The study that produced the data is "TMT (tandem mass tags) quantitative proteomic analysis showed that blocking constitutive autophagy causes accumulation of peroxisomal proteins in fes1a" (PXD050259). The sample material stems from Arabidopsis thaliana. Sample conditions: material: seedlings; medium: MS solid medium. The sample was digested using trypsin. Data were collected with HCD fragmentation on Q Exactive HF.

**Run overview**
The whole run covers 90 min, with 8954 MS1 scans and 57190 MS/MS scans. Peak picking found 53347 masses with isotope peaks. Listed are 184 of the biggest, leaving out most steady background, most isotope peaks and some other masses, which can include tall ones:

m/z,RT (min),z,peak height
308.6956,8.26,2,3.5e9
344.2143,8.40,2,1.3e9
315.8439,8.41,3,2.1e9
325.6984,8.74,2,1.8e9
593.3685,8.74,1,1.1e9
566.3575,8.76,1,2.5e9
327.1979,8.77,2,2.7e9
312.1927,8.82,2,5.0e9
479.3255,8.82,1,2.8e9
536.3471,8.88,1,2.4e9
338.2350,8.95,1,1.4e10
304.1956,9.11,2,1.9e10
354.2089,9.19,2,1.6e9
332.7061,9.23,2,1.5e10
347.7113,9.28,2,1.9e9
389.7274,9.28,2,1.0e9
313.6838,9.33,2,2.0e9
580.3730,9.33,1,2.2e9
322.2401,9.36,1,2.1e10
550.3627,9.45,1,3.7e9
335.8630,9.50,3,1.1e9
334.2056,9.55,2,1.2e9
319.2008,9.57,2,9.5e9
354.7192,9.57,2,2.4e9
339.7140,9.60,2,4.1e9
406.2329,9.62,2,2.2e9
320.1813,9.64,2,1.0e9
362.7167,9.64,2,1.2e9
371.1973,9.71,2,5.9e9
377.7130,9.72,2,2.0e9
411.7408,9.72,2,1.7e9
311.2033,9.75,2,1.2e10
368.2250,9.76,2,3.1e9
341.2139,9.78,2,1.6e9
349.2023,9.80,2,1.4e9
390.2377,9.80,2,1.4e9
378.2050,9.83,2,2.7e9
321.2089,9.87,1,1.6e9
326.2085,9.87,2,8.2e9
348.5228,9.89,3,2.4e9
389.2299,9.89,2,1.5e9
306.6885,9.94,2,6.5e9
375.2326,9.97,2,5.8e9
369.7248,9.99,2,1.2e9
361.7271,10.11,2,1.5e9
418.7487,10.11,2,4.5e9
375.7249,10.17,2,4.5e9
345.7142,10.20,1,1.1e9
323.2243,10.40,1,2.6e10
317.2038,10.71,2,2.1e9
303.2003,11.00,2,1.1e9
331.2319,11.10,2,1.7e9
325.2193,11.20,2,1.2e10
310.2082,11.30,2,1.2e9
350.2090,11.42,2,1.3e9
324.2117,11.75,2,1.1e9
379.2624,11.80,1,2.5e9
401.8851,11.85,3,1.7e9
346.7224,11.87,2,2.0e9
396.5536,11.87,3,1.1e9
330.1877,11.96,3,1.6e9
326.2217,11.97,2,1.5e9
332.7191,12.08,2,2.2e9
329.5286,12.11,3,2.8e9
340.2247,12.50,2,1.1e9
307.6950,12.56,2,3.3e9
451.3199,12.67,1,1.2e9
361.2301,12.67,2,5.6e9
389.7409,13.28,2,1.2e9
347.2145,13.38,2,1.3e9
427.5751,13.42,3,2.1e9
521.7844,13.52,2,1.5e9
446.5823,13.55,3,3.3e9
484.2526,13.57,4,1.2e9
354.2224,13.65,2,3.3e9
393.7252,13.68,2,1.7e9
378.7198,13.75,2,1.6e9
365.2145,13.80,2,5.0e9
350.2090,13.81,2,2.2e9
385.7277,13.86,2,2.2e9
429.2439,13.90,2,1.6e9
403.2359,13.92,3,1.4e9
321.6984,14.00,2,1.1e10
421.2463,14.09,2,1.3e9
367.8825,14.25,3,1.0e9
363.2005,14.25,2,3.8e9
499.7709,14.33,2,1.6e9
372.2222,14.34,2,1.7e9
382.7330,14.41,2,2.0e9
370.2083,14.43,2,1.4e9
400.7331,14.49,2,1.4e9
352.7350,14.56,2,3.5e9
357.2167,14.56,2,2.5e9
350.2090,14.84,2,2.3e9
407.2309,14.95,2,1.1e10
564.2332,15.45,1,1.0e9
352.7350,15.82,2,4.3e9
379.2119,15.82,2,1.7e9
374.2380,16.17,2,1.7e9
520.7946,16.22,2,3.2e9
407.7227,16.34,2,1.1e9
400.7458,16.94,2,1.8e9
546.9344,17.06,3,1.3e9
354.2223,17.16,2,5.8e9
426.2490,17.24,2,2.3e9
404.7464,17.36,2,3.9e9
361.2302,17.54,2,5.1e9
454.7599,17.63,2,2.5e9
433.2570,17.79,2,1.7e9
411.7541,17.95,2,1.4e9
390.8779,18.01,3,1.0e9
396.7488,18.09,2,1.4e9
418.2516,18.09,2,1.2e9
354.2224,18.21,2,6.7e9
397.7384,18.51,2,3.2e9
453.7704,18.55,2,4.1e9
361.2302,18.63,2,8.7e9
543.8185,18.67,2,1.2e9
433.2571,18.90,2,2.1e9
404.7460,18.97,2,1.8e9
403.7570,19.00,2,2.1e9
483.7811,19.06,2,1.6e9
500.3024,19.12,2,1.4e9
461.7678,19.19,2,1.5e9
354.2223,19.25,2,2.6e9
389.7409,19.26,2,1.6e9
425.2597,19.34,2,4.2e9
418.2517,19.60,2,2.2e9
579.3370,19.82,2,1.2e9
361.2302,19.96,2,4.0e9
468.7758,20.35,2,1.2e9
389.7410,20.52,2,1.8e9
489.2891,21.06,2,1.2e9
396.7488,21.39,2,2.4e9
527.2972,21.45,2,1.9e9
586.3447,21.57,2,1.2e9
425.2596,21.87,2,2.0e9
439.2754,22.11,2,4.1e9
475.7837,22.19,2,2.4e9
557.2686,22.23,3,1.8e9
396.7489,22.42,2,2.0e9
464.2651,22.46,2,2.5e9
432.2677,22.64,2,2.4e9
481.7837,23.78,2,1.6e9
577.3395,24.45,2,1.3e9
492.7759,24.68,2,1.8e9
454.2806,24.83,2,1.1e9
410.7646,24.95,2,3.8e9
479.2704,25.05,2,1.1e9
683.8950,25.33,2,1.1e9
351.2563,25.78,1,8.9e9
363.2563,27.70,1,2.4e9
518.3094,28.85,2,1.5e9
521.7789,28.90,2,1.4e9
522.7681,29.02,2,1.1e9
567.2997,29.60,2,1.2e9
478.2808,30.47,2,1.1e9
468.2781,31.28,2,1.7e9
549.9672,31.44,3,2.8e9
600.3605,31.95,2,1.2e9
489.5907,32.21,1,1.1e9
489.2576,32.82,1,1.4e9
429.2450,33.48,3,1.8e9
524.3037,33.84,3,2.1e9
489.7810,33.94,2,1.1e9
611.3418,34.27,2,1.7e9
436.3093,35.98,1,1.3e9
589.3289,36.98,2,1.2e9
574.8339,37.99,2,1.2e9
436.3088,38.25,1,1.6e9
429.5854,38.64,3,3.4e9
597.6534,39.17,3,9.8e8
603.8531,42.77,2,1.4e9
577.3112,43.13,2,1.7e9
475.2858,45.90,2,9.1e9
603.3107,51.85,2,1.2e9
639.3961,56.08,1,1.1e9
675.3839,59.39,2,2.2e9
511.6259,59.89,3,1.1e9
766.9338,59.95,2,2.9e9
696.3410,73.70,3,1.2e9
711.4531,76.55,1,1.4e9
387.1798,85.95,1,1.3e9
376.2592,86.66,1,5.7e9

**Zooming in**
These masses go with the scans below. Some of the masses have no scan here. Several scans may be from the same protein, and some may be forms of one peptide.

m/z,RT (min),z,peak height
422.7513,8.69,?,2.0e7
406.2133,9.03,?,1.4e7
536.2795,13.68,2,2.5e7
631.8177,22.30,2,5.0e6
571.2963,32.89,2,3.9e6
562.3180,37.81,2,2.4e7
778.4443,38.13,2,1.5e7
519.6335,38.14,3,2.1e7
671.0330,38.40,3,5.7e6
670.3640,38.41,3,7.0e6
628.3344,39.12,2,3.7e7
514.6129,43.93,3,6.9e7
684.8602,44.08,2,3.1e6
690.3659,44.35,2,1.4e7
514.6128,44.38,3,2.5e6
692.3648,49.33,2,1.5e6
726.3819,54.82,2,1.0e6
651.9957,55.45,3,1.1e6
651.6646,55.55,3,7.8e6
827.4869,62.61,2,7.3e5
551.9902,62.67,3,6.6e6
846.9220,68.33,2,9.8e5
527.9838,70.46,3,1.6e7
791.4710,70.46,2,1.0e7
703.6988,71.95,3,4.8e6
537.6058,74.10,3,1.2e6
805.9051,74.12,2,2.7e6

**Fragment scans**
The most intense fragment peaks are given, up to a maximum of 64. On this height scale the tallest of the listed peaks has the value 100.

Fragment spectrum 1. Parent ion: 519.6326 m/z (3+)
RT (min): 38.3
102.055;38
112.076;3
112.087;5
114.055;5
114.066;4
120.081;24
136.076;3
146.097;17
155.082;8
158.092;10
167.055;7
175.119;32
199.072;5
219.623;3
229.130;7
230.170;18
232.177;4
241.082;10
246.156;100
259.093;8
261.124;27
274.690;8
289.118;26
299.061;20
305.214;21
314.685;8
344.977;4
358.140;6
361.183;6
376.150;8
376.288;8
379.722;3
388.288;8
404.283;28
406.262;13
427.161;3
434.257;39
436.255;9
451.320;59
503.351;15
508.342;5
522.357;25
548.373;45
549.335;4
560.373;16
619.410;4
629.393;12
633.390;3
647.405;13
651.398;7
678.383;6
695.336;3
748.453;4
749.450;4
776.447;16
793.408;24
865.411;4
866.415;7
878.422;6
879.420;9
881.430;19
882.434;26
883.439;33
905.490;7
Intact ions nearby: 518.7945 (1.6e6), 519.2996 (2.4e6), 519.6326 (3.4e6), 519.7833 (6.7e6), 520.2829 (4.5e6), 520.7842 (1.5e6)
Interpreted peaks:
451.320 y1 +K[+304.2071]
522.357 y2 +A
651.398 y3 +E
404.283 b1 +[+304.2071]-V
503.351 b2 +V
560.373 b3 +G
647.405 b4 +S
776.447 b5 +E
905.490 b6 +E
633.390 y3-18
629.393 b4-18
376.288 a1
619.410 a4
748.453 a5
102.055 immonium E
305.214 intact tag
749.450 a5 13C
Peptide matches:
1. [+304.2071]-VVGSEEEAK[+304.2071] with an M+1 precursor (prob. 0.99)

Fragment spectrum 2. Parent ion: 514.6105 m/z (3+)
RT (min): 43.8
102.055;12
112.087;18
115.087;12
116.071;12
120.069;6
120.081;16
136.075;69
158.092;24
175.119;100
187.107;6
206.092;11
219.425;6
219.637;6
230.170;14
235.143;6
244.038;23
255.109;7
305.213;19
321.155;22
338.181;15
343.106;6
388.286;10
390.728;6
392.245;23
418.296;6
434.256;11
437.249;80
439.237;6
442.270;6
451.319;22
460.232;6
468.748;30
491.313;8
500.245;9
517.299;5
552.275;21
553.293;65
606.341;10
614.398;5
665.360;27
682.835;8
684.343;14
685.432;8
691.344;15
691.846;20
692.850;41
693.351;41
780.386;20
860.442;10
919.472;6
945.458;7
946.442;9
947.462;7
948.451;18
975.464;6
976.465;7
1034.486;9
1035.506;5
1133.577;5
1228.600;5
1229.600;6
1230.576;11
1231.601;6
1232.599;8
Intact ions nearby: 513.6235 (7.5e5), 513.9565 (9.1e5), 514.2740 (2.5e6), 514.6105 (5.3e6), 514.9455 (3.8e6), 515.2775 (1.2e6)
Interpreted peaks:
175.119 y1 +R
338.181 y2 +Y
437.249 y3 +V
552.275 y4 +D
665.360 y5 +L
780.386 y6 +D
468.748 y7(2+) +R
392.245 b1 +[+304.2071]-S
491.313 b2 +V
606.341 b3 +D
439.237 b5(2+) +RD
553.293 b7(2+) +LD
158.092 y1-17
321.155 y2-17
460.232 y7-17(2+)
1034.486 y8-17
860.442 b5-17
500.245 internal-DRDL
112.087 immonium R-17
136.075 immonium Y
305.213 intact tag
Peptide matches:
1. [+304.2071]-SVDRDLDVYR (prob. 0.90)

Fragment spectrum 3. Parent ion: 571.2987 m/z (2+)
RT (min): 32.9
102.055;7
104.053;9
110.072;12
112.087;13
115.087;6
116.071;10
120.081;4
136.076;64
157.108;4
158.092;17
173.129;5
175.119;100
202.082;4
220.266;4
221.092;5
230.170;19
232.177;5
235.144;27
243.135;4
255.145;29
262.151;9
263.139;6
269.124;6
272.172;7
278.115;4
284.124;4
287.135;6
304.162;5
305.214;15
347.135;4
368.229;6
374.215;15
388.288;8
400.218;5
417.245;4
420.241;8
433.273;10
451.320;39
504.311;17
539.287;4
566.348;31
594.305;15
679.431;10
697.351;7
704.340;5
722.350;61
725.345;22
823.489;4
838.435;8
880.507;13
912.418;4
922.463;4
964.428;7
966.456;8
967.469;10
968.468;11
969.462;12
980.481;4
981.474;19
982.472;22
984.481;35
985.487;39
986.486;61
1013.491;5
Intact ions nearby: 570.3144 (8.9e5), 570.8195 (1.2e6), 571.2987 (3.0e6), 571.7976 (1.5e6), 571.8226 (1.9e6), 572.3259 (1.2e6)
Interpreted peaks:
175.119 y1 +R
304.162 y2 +E
417.245 y3 +L
722.350 y6 +SSM
420.241 b1 +[+304.2071]-D
594.305 b3 +SS
725.345 b4 +M
838.435 b5 +L
967.469 b6 +E
157.108 y1-18
158.092 y1-17
287.135 y2-17
400.218 y3-17
704.340 y6-18
697.351 a4
102.055 immonium E
104.053 immonium M
112.087 immonium R-17
305.214 intact tag
968.468 b6 13C
Peptide matches:
1. [+304.2071]-DSSMLER (prob. 0.75)

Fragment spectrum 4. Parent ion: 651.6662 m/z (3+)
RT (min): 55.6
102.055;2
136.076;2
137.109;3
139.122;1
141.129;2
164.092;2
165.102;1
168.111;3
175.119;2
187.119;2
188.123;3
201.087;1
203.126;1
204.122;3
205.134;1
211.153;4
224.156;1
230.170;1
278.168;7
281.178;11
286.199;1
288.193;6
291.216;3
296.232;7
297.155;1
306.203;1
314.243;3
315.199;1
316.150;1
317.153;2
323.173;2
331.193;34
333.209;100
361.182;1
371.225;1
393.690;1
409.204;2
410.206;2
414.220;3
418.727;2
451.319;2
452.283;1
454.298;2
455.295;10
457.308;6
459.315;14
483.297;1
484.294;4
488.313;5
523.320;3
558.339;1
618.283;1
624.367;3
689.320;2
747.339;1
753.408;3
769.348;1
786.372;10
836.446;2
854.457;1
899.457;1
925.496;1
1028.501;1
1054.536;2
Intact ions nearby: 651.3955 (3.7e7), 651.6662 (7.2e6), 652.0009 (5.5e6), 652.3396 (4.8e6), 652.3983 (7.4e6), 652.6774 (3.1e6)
Interpreted peaks:
175.119 y1 +R
361.182 y3 +GE
618.283 y5 +QE
689.320 y6 +A
786.372 y7 +P
393.690 y7(2+)
899.457 y8 +L
1028.501 y9 +E
452.283 b1 +[+304.2071]-F
523.320 b2 +A
624.367 b3 +T
753.408 b4 +E
854.457 b5 +T
925.496 b6 +A
1054.536 b7 +E
769.348 y7-17
836.446 b5-18
102.055 immonium E
Peptide matches:
1. [+304.2071]-FATETAELPAQEGER (prob. 0.90)

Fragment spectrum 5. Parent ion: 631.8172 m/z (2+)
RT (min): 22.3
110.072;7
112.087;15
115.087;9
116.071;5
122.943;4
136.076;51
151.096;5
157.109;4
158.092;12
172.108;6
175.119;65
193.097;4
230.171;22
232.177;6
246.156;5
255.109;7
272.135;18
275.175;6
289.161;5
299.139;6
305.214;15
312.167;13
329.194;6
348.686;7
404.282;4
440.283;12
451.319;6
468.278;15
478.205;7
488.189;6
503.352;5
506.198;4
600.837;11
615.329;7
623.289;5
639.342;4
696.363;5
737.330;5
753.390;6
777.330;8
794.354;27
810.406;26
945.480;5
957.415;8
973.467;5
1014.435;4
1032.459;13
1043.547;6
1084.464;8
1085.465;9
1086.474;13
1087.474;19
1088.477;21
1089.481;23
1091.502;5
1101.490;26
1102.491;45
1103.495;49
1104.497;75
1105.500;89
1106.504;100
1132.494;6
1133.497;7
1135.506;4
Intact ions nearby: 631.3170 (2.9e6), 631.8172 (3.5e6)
Interpreted peaks:
175.119 y1 +R
289.161 y2 +N
623.289 y6
737.330 y8 +GG
794.354 y9 +G
468.278 b1 +[+304.2071]-Y
639.342 b4 +GGG
696.363 b5 +G
753.390 b6 +G
810.406 b7 +G
973.467 b8 +Y
157.109 y1-18
158.092 y1-17
272.135 y2-17
777.330 y9-17
440.283 a1
945.480 a8
112.087 immonium R-17
136.076 immonium Y
305.214 intact tag
Peptide matches:
1. [+304.2071]-YGGGGGGYNR with an M+1 precursor (prob. 0.99)

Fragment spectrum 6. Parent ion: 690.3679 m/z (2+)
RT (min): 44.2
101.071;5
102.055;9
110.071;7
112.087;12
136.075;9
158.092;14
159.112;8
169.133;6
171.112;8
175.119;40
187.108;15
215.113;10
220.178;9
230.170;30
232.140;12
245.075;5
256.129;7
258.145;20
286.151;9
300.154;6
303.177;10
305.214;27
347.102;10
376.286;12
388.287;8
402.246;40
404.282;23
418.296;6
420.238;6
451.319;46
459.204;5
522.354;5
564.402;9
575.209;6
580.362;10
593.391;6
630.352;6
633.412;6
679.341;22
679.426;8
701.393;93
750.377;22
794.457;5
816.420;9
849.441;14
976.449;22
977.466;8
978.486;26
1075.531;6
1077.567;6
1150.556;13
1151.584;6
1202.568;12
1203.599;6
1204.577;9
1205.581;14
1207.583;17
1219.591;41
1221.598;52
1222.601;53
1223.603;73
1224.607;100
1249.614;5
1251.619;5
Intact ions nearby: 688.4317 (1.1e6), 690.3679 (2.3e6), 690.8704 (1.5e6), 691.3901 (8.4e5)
Interpreted peaks:
175.119 y1 +R
232.140 y2 +G
303.177 y3 +A
402.246 y4 +V
630.352 y6 +VE
701.393 y7 +A
816.420 y8 +D
976.449 y9 +C[+57.0215]
404.282 b1 +[+304.2071]-V
679.341 b3 +C[+57.0215]D
750.377 b4 +A
849.441 b5 +V
978.486 b6 +E
158.092 y1-17
215.113 y2-17
286.151 y3-17
376.286 a1
300.154 internal-AVE
347.102 internal-C[+57.0215]DA
102.055 immonium E
112.087 immonium R-17
305.214 intact tag
Peptide matches:
1. [+304.2071]-VC[+57.0215]DAVEVAGR (prob. 0.99)

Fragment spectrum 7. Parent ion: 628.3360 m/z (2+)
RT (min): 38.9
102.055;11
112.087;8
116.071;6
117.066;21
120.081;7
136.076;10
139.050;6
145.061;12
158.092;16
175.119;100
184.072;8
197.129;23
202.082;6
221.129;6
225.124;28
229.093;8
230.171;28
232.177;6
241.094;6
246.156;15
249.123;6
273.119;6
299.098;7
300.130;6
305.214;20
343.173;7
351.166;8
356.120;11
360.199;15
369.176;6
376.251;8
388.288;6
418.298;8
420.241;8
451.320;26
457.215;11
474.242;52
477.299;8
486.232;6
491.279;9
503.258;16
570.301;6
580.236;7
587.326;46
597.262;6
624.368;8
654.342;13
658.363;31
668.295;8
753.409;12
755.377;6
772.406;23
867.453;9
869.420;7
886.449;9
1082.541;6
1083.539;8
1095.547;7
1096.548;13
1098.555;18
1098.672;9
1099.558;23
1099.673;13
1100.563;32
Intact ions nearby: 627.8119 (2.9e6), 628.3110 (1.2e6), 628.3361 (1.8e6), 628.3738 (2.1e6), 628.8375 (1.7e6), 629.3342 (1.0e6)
Interpreted peaks:
175.119 y1 +R
503.258 y4 +NVD
376.251 b1 +[+304.2071]-A
477.299 b2 +T
624.368 b3 +F
753.409 b4 +E
867.453 b5 +N
158.092 y1-17
273.119 y2-17
486.232 y4-17
102.055 immonium E
112.087 immonium R-17
120.081 immonium F
305.214 intact tag
Peptide matches:
1. [+304.2071]-ATFENVDR (prob. 0.99)

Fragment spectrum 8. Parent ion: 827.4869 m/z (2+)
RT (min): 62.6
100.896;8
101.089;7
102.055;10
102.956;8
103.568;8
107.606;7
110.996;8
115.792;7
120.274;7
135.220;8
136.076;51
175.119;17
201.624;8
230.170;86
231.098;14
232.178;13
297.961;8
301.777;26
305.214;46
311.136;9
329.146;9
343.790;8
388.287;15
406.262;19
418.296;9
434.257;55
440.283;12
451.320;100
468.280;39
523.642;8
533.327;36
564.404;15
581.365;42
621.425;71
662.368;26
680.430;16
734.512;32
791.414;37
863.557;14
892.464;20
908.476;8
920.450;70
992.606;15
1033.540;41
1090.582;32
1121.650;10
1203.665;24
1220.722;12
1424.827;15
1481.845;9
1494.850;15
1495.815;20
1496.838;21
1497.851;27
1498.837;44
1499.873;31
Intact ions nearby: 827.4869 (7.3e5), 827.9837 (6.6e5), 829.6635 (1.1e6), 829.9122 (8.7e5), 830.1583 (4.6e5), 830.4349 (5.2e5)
Interpreted peaks:
451.320 y1 +K[+304.2071]
564.404 y2 +I
621.425 y3 +G
734.512 y4 +I
863.557 y5 +E
992.606 y6 +E
1121.650 y7 +E
1220.722 y8 +V
434.257 b1 +[+304.2071]-E
533.327 b2 +V
662.368 b3 +E
791.414 b4 +E
920.450 b5 +E
1033.540 b6 +I
1203.665 b8 +GI
406.262 a1
892.464 a5
102.055 immonium E
305.214 intact tag
Peptide matches:
1. [+304.2071]-EVEEEIGIK[+304.2071] (prob. 0.90)

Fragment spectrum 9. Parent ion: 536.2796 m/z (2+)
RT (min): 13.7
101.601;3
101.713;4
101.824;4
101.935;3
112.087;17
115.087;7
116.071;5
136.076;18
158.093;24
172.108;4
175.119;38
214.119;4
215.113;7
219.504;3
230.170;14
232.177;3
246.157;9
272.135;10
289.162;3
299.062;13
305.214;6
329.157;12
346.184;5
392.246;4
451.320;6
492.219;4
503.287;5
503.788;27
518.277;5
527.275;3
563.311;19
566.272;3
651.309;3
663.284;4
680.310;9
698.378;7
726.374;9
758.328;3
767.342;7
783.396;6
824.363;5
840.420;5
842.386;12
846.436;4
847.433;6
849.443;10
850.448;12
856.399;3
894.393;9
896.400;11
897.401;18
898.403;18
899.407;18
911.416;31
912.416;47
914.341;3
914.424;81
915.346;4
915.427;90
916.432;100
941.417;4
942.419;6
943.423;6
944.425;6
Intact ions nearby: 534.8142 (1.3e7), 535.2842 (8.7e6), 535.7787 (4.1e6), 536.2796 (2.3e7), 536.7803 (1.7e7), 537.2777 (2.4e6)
Interpreted peaks:
175.119 y1 +R
289.162 y3 +GG
346.184 y4 +G
566.272 y6 +GY
680.310 y8 +GG
392.246 b1 +[+304.2071]-S
563.311 b4 +GGG
726.374 b5 +Y
783.396 b6 +G
840.420 b7 +G
158.093 y1-17
215.113 y2-17
272.135 y3-17
329.157 y4-17
492.219 y5-17
663.284 y8-17
698.378 a5
527.275 precursor-18(2+)
112.087 immonium R-17
136.076 immonium Y
305.214 intact tag
Peptide matches:
1. [+304.2071]-SGGGYGGGR (prob. 0.99)

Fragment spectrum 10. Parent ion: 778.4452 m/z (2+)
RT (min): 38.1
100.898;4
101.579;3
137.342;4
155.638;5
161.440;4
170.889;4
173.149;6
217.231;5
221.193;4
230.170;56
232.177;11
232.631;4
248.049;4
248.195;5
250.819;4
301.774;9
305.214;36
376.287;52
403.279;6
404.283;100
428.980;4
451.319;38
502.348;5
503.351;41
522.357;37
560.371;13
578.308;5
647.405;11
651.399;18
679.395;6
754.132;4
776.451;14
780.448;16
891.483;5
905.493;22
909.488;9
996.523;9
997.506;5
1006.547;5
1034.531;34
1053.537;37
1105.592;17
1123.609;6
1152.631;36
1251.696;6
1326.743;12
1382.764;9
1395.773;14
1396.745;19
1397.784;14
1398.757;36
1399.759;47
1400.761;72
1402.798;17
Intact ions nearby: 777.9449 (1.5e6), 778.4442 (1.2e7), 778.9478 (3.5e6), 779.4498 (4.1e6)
Interpreted peaks:
451.319 y1 +K[+304.2071]
522.357 y2 +A
651.399 y3 +E
780.448 y4 +E
909.488 y5 +E
996.523 y6 +S
1053.537 y7 +G
404.283 b1 +[+304.2071]-V
503.351 b2 +V
560.371 b3 +G
647.405 b4 +S
776.451 b5 +E
905.493 b6 +E
1034.531 b7 +E
891.483 y5-18
376.287 a1
305.214 intact tag
Peptide matches:
1. [+304.2071]-VVGSEEEAK[+304.2071] (prob. 0.99)

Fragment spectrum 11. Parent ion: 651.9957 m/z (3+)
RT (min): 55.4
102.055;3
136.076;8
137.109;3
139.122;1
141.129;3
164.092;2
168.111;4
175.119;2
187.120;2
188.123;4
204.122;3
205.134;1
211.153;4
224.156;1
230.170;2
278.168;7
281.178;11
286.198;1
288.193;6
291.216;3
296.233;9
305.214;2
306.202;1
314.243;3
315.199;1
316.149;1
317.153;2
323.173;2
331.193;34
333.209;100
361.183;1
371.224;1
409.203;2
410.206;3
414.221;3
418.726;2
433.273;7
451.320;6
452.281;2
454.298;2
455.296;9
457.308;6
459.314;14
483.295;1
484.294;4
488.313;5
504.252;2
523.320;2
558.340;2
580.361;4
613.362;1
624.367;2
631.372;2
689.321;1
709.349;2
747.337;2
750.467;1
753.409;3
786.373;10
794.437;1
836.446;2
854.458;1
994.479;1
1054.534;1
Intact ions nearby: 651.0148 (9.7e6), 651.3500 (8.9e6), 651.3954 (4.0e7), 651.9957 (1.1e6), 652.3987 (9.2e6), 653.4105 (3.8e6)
Interpreted peaks:
175.119 y1 +R
361.183 y3 +GE
689.321 y6 +AQE
786.373 y7 +P
452.281 b1 +[+304.2071]-F
523.320 b2 +A
624.367 b3 +T
753.409 b4 +E
854.458 b5 +T
1054.534 b7 +AE
836.446 b5-18
102.055 immonium E
305.214 intact tag
Peptide matches:
1. [+304.2071]-FATETAELPAQEGER with an M+1 precursor (prob. 0.90)

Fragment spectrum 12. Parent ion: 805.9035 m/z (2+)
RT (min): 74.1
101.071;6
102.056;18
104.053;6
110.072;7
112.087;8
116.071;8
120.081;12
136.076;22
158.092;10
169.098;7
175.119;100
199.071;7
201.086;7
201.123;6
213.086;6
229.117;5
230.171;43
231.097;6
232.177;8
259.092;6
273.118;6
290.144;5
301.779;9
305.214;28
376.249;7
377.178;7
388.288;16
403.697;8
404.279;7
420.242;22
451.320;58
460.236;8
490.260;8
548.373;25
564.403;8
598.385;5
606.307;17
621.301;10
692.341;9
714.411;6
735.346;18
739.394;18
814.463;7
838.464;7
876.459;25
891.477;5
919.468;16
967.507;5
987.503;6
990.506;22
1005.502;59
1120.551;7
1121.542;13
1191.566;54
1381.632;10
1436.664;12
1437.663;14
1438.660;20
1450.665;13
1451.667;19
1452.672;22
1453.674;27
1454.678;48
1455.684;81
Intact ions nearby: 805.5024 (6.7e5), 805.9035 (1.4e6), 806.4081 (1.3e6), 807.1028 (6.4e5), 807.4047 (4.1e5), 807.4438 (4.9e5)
Interpreted peaks:
175.119 y1 +R
290.144 y2 +D
377.178 y3 +S
490.260 y4 +I
621.301 y5 +M
692.341 y6 +A
876.459 y8 +AL
1005.502 y9 +E
1191.566 y11 +AD
420.242 b1 +[+304.2071]-D
606.307 b3 +AD
735.346 b4 +E
919.468 b6 +AL
990.506 b7 +A
1121.542 b8 +M
158.092 y1-17
273.118 y2-17
987.503 y9-18
891.477 a6
102.056 immonium E
104.053 immonium M
112.087 immonium R-17
305.214 intact tag
Peptide matches:
1. [+304.2071]-DADEALAMISDR (prob. 0.99)

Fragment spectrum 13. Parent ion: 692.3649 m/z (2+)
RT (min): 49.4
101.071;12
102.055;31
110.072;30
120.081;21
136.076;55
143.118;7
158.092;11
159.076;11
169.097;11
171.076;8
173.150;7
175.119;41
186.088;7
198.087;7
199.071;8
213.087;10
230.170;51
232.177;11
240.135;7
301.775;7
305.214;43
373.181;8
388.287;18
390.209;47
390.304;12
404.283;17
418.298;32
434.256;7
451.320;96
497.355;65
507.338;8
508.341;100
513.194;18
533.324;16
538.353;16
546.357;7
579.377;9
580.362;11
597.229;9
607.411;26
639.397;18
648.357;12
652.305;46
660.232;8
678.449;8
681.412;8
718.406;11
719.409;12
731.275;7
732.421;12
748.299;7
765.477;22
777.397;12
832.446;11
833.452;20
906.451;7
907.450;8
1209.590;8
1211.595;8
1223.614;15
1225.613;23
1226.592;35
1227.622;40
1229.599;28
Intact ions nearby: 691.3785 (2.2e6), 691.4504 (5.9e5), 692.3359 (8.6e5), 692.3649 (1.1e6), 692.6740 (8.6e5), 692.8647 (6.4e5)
Interpreted peaks:
175.119 y1 +R
390.209 y3 +NT
652.305 y5 +FD
418.298 b1 +[+304.2071]-L
546.357 b2 +Q
732.421 b4 +AD
158.092 y1-17
373.181 y3-17
390.304 a1
101.071 immonium Q
120.081 immonium F
305.214 intact tag
Peptide matches:
1. [+304.2071]-LQADFDNTR (prob. 0.99)

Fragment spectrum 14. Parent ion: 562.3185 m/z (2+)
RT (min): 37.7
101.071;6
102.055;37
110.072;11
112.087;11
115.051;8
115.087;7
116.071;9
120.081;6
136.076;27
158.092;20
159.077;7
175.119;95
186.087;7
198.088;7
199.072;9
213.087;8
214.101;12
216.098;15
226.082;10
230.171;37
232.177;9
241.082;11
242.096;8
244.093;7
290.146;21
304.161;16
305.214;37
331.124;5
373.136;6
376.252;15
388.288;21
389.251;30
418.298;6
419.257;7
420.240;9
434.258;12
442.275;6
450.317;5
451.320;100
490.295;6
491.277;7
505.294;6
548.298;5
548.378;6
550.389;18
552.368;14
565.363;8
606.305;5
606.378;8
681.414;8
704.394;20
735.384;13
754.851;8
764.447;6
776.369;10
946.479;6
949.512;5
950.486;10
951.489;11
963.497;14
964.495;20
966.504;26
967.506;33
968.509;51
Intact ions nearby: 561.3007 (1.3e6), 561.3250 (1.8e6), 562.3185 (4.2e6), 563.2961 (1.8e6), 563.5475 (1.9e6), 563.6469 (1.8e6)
Interpreted peaks: -
Peptide matches: not identified

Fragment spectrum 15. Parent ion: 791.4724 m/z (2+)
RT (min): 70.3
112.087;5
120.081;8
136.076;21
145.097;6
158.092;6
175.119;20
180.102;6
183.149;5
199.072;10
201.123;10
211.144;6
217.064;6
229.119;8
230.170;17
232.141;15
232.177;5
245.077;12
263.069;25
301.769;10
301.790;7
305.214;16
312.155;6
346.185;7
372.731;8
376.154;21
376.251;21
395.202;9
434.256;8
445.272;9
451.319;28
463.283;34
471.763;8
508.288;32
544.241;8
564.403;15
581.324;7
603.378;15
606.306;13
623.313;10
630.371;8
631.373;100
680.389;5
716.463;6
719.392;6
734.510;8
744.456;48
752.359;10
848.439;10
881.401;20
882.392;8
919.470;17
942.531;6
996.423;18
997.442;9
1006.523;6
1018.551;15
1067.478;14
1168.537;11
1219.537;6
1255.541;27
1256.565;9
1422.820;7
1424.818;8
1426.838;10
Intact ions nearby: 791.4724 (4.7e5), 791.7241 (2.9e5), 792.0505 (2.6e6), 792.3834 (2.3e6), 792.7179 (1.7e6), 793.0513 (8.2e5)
Interpreted peaks:
451.319 y1 +K[+304.2071]
564.403 y2 +L
734.510 y4 +AV
434.256 b1 +[+304.2071]-E
606.306 b3 +GD
719.392 b4 +I
848.439 b5 +E
919.470 b6 +A
1018.551 b7 +V
463.283 a2
305.214 intact tag
Peptide matches:
1. [+304.2071]-EGDIEAVLK[+304.2071] (prob. 0.99)
Looks chimeric with: [+304.2071]-ASPALM[+15.9949]DLSTADEEDLYGR (3+, m/z 792.06): y1 175.119, y2 232.141, y3 395.202, y4 508.288, y5 623.313, b4 631.373, b5 744.456, y6 752.359, y7 881.401, y8 996.423, b7 1006.523, y11 1255.541

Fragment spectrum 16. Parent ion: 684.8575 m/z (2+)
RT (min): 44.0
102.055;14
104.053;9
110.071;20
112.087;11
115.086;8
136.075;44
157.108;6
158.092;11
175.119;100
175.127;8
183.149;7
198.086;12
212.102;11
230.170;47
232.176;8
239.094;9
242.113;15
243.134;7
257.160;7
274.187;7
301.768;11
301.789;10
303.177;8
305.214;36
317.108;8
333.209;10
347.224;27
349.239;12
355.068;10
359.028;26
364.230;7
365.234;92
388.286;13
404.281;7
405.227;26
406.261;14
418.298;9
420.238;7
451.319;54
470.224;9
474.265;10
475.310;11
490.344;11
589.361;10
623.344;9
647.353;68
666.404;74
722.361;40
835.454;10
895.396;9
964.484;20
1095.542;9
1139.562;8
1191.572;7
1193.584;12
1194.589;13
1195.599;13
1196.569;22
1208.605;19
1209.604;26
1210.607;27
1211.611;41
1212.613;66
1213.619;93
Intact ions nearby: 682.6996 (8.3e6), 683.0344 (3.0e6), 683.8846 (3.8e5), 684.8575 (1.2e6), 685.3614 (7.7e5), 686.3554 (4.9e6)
Interpreted peaks:
175.119 y1 +R
274.187 y2 +V
405.227 y3 +M
647.353 y5 +LE
406.261 b1 +[+304.2071]-T
722.361 b4 +SND
835.454 b5 +L
964.484 b6 +E
1095.542 b7 +M
1194.589 b8 +V
157.108 y1-18
158.092 y1-17
257.160 y2-17
317.108 internal-SND
102.055 immonium E
104.053 immonium M
112.087 immonium R-17
305.214 intact tag
1195.599 b8 13C
Peptide matches:
1. [+304.2071]-TSNDLEMVR (prob. 0.99)

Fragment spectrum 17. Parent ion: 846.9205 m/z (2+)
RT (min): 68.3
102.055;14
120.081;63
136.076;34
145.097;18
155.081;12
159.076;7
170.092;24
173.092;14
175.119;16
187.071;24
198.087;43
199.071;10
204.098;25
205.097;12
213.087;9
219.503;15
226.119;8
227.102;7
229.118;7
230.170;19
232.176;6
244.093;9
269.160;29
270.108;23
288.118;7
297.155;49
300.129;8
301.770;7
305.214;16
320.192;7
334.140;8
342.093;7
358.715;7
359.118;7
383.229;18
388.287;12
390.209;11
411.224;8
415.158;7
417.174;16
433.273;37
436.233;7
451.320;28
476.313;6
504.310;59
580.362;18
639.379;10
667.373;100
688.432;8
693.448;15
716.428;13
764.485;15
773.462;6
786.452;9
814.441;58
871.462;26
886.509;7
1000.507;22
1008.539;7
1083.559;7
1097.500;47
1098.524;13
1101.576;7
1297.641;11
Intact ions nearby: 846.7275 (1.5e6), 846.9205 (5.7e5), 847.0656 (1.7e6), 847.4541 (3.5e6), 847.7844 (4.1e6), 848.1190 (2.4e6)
Interpreted peaks: -
Peptide matches: unknown

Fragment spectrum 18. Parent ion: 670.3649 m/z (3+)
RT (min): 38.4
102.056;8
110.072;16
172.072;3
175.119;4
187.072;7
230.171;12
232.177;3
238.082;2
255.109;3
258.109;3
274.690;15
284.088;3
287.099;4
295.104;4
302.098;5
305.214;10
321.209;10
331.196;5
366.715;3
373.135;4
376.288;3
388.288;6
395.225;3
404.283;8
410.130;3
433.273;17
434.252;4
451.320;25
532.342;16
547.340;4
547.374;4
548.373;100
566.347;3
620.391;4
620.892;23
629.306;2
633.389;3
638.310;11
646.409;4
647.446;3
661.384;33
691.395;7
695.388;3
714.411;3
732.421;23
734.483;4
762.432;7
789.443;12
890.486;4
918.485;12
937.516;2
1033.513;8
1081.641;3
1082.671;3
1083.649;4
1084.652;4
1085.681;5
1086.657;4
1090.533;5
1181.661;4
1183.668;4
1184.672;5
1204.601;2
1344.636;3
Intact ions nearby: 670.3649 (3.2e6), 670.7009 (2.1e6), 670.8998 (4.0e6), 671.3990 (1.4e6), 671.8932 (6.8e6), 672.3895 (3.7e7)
Interpreted peaks:
451.320 y1 +K[+304.2071]
548.373 y2 +P
274.690 y2(2+)
647.446 y3 +V
433.273 b1 +[+304.2071]-Q
532.342 b2 +V
661.384 b3 +E
732.421 b4 +A
789.443 b5 +G
918.485 b6 +E
1033.513 b7 +D
1090.533 b8 +G
714.411 b4-18
1344.636 b11-18
633.389 a3
890.486 a6
172.072 internal-GN
187.072 internal-GE
258.109 internal-EAG
284.088 internal-GED-18
287.099 internal-DGN
302.098 internal-GED
373.135 internal-AGED
102.056 immonium E
305.214 intact tag
Peptide matches:
1. [+304.2071]-QVEAGEDGNASVPK[+304.2071] (prob. 0.99)

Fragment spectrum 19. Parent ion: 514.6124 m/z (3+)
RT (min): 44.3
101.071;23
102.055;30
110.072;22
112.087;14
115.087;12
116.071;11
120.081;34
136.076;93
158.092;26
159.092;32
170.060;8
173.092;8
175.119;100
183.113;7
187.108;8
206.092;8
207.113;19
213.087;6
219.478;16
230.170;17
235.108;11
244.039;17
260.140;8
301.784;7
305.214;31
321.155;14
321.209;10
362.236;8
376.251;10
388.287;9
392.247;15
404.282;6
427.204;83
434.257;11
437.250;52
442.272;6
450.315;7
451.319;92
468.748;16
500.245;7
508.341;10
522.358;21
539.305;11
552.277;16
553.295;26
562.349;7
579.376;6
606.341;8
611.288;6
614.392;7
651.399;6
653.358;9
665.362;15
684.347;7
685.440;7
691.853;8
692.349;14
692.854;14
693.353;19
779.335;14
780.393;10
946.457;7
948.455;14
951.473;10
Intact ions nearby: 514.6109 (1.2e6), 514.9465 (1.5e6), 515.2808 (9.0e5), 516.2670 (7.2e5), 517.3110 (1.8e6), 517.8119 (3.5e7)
Same precursor as scan 2. The peaks in common include scan 2's b3, b7(2+), y1, y3, y4, y5, y6 and y7(2+).
Interpreted peaks:
175.119 y1 +R
437.250 y3 +VY
552.277 y4 +D
665.362 y5 +L
780.393 y6 +D
468.748 y7(2+) +R
392.247 b1 +[+304.2071]-S
606.341 b3 +VD
553.295 b7(2+)
158.092 y1-17
321.155 y2-17
500.245 internal-DRDL
112.087 immonium R-17
136.076 immonium Y
305.214 intact tag
Peptide matches:
1. [+304.2071]-SVDRDLDVYR (prob. 0.99)

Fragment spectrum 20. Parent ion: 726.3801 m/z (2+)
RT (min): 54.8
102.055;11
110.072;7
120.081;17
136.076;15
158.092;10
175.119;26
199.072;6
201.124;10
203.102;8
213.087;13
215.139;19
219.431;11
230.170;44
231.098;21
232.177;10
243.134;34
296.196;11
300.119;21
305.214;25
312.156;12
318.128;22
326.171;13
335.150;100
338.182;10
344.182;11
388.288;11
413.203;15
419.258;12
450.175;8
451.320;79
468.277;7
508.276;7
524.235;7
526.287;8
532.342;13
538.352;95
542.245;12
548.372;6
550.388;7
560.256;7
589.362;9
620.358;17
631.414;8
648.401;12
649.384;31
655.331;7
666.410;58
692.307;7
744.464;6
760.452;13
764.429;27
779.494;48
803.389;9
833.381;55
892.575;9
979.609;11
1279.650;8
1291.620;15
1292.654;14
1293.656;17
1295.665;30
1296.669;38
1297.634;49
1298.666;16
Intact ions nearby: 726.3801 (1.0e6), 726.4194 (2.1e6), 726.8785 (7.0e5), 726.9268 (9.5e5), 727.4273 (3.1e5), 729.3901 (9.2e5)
Interpreted peaks:
175.119 y1 +R
335.150 y2 +C[+57.0215]
450.175 y3 +D
692.307 y5 +LE
419.258 b2 +[+304.2071]-GG
532.342 b3 +I
631.414 b4 +V
760.452 b5 +E
158.092 y1-17
102.055 immonium E
305.214 intact tag
Peptide matches:
1. [+304.2071]-GGIVELEDC[+57.0215]R (prob. 0.99)

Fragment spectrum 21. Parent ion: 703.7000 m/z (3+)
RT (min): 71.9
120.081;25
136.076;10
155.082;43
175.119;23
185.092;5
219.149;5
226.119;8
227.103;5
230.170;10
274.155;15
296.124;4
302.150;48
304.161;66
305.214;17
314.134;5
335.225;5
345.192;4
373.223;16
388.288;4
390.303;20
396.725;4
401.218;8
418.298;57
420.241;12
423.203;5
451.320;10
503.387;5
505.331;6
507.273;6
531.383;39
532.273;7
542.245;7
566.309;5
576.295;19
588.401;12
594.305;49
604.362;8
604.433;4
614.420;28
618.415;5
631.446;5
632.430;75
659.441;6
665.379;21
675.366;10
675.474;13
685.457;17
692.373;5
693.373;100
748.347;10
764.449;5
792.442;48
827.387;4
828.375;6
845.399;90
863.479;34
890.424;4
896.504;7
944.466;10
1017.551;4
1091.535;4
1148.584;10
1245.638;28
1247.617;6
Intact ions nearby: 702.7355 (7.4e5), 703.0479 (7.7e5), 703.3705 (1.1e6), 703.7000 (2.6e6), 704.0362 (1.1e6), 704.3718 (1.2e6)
Interpreted peaks:
175.119 y1 +R
304.161 y2 +E
532.273 y4 +LD
748.347 y6 +SE
845.399 y7 +P
423.203 y7(2+)
944.466 y8 +V
1091.535 y9 +F
420.241 b1 +[+304.2071]-D
507.273 b2 +S
594.305 b3 +S
693.373 b4 +V
792.442 b5 +V
863.479 b6 +A
1017.551 b8 +PG
827.387 y7-18
828.375 y7-17
576.295 b3-18
675.366 b4-18
566.309 a3
665.379 a4
764.449 a5
155.082 internal-PG
185.092 internal-PS
226.119 internal-APG
296.124 internal-PSE-18
302.150 internal-PGF
314.134 internal-PSE
401.218 internal-PGFV
542.245 internal-PSELD
120.081 immonium F
305.214 intact tag
Peptide matches:
1. [+304.2071]-DSSVVAPGFVPSELDER with an M+1 precursor (prob. 0.99)

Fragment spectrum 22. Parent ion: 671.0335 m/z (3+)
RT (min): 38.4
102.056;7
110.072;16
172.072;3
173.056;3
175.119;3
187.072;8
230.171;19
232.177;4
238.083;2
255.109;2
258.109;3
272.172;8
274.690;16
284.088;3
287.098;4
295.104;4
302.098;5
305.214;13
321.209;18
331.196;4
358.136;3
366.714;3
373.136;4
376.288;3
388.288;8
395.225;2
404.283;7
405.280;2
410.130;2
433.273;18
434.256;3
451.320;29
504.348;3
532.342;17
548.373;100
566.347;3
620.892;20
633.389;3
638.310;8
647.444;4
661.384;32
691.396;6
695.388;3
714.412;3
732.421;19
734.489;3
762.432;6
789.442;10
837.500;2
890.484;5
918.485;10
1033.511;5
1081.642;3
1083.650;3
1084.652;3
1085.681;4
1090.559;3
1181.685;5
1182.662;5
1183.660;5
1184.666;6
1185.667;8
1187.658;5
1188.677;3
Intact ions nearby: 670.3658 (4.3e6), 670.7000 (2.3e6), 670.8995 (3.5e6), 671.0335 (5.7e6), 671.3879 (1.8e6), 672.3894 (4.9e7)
Interpreted peaks:
451.320 y1 +K[+304.2071]
548.373 y2 +P
274.690 y2(2+)
647.444 y3 +V
433.273 b1 +[+304.2071]-Q
532.342 b2 +V
661.384 b3 +E
732.421 b4 +A
789.442 b5 +G
918.485 b6 +E
1033.511 b7 +D
714.412 b4-18
405.280 a1
504.348 a2
633.389 a3
172.072 internal-GN
173.056 internal-DG
187.072 internal-GE
258.109 internal-EAG
284.088 internal-GED-18
287.098 internal-DGN
302.098 internal-GED
358.136 internal-DGNA
373.136 internal-AGED
102.056 immonium E
305.214 intact tag
Peptide matches:
1. [+304.2071]-QVEAGEDGNASVPK[+304.2071] with an M+2 precursor (prob. 0.99)

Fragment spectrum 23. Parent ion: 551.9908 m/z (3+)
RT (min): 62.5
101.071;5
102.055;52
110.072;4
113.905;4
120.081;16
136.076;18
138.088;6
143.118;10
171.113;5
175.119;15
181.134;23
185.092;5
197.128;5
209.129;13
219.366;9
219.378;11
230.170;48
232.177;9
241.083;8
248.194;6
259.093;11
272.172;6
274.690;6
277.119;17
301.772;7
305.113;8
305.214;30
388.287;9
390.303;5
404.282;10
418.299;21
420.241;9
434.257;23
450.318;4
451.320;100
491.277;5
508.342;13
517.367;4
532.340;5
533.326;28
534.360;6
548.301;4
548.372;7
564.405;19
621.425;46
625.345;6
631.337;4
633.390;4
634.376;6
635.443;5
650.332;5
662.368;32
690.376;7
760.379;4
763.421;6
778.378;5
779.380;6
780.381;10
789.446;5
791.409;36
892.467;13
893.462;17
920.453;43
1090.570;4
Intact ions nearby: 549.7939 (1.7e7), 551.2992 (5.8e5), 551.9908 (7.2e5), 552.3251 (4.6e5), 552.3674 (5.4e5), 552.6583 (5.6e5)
The same neutral mass as scan 8, at another charge and at about the same time. Shared peaks include scan 8's b1, b2, b3, b4, b5, y1, y2 and y3.
Interpreted peaks:
451.320 y1 +K[+304.2071]
564.405 y2 +I
621.425 y3 +G
434.257 b1 +[+304.2071]-E
533.326 b2 +V
662.368 b3 +E
791.409 b4 +E
920.453 b5 +E
634.376 a3
763.421 a4
102.055 immonium E
305.214 intact tag
Peptide matches:
1. [+304.2071]-EVEEEIGIK[+304.2071] (prob. 0.99)

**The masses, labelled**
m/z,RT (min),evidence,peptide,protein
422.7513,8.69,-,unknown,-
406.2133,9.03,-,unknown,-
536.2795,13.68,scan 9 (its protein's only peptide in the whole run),[+304.2071]-SGGGYGGGR,RRM domain-containing protein (A0A5S9Y9L8) (rests on one peptide)
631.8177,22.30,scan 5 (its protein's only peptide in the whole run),[+304.2071]-YGGGGGGYNR with an M+1 precursor,RRM domain-containing protein (A0A5S9Y9L8) (rests on one peptide)
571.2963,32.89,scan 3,[+304.2071]-DSSMLER (uncertain),"BCHC2, if the peptide is right"
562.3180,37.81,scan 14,unknown,-
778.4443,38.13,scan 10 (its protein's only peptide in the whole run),[+304.2071]-VVGSEEEAK[+304.2071],MORF2 (rests on one peptide)
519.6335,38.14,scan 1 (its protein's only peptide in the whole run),[+304.2071]-VVGSEEEAK[+304.2071] with an M+1 precursor,MORF2 (rests on one peptide)
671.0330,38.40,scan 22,[+304.2071]-QVEAGEDGNASVPK[+304.2071] with an M+2 precursor,RABA1B
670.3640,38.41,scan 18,[+304.2071]-QVEAGEDGNASVPK[+304.2071],RABA1B
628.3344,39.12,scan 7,[+304.2071]-ATFENVDR,RABA1B
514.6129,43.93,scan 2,[+304.2071]-SVDRDLDVYR,THF1
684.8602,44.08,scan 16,[+304.2071]-TSNDLEMVR,BCHC2
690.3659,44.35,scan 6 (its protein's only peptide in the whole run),[+304.2071]-VC[+57.0215]DAVEVAGR,P85 (or a close relative) (rests on one peptide)
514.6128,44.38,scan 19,[+304.2071]-SVDRDLDVYR,THF1
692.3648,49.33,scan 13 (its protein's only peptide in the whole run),[+304.2071]-LQADFDNTR,GrpE protein homolog (A0A5S9WM58) (rests on one peptide)
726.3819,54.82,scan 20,[+304.2071]-GGIVELEDC[+57.0215]R,hypothetical protein (A0A5S9WTB6)
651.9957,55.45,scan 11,[+304.2071]-FATETAELPAQEGER with an M+1 precursor,hypothetical protein (A0A5S9WTB6)
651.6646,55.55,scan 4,[+304.2071]-FATETAELPAQEGER,hypothetical protein (A0A5S9WTB6)
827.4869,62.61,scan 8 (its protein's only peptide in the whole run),[+304.2071]-EVEEEIGIK[+304.2071],NUDT14 (rests on one peptide)
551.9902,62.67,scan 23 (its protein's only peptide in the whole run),[+304.2071]-EVEEEIGIK[+304.2071],NUDT14 (rests on one peptide)
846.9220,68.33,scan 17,unknown,-
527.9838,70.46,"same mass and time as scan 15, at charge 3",[+304.2071]-EGDIEAVLK[+304.2071],THF1
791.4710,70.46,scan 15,[+304.2071]-EGDIEAVLK[+304.2071],THF1
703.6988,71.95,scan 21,[+304.2071]-DSSVVAPGFVPSELDER with an M+1 precursor,BCHC2
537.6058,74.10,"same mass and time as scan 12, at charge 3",[+304.2071]-DADEALAMISDR,hypothetical protein (A0A5S9WTB6)
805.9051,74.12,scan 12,[+304.2071]-DADEALAMISDR,hypothetical protein (A0A5S9WTB6)

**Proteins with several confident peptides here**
- Scans 2, 15 and 19: 2 peptides of Protein THYLAKOID FORMATION 1, chloroplastic (THF1, Q9SKT0). These scans cover residues 177-185 and 235-244 of its 300 residues.
- Scans 4, 11, 12 and 20: 3 peptides of hypothetical protein (AN1_LOCUS5446, A0A5S9WTB6). These scans cover residues 85-96, 102-111 and 284-298 of its 560 residues.
- Scans 5 and 9: 2 peptides of RRM domain-containing protein (C24_LOCUS24044, A0A5S9Y9L8). These scans cover residues 253-261 and 299-308 of its 424 residues.
- Scans 7, 18 and 22: 2 peptides of Ras-related protein RABA1b (RABA1B, Q39222). These scans cover residues 99-106 and 182-195 of its 216 residues.
- Scans 16 and 21: 2 peptides of BEACH domain-containing protein C2 (BCHC2, F4IG73). These scans cover residues 2130-2155 of its 3001 residues. Scan 3 may belong here too.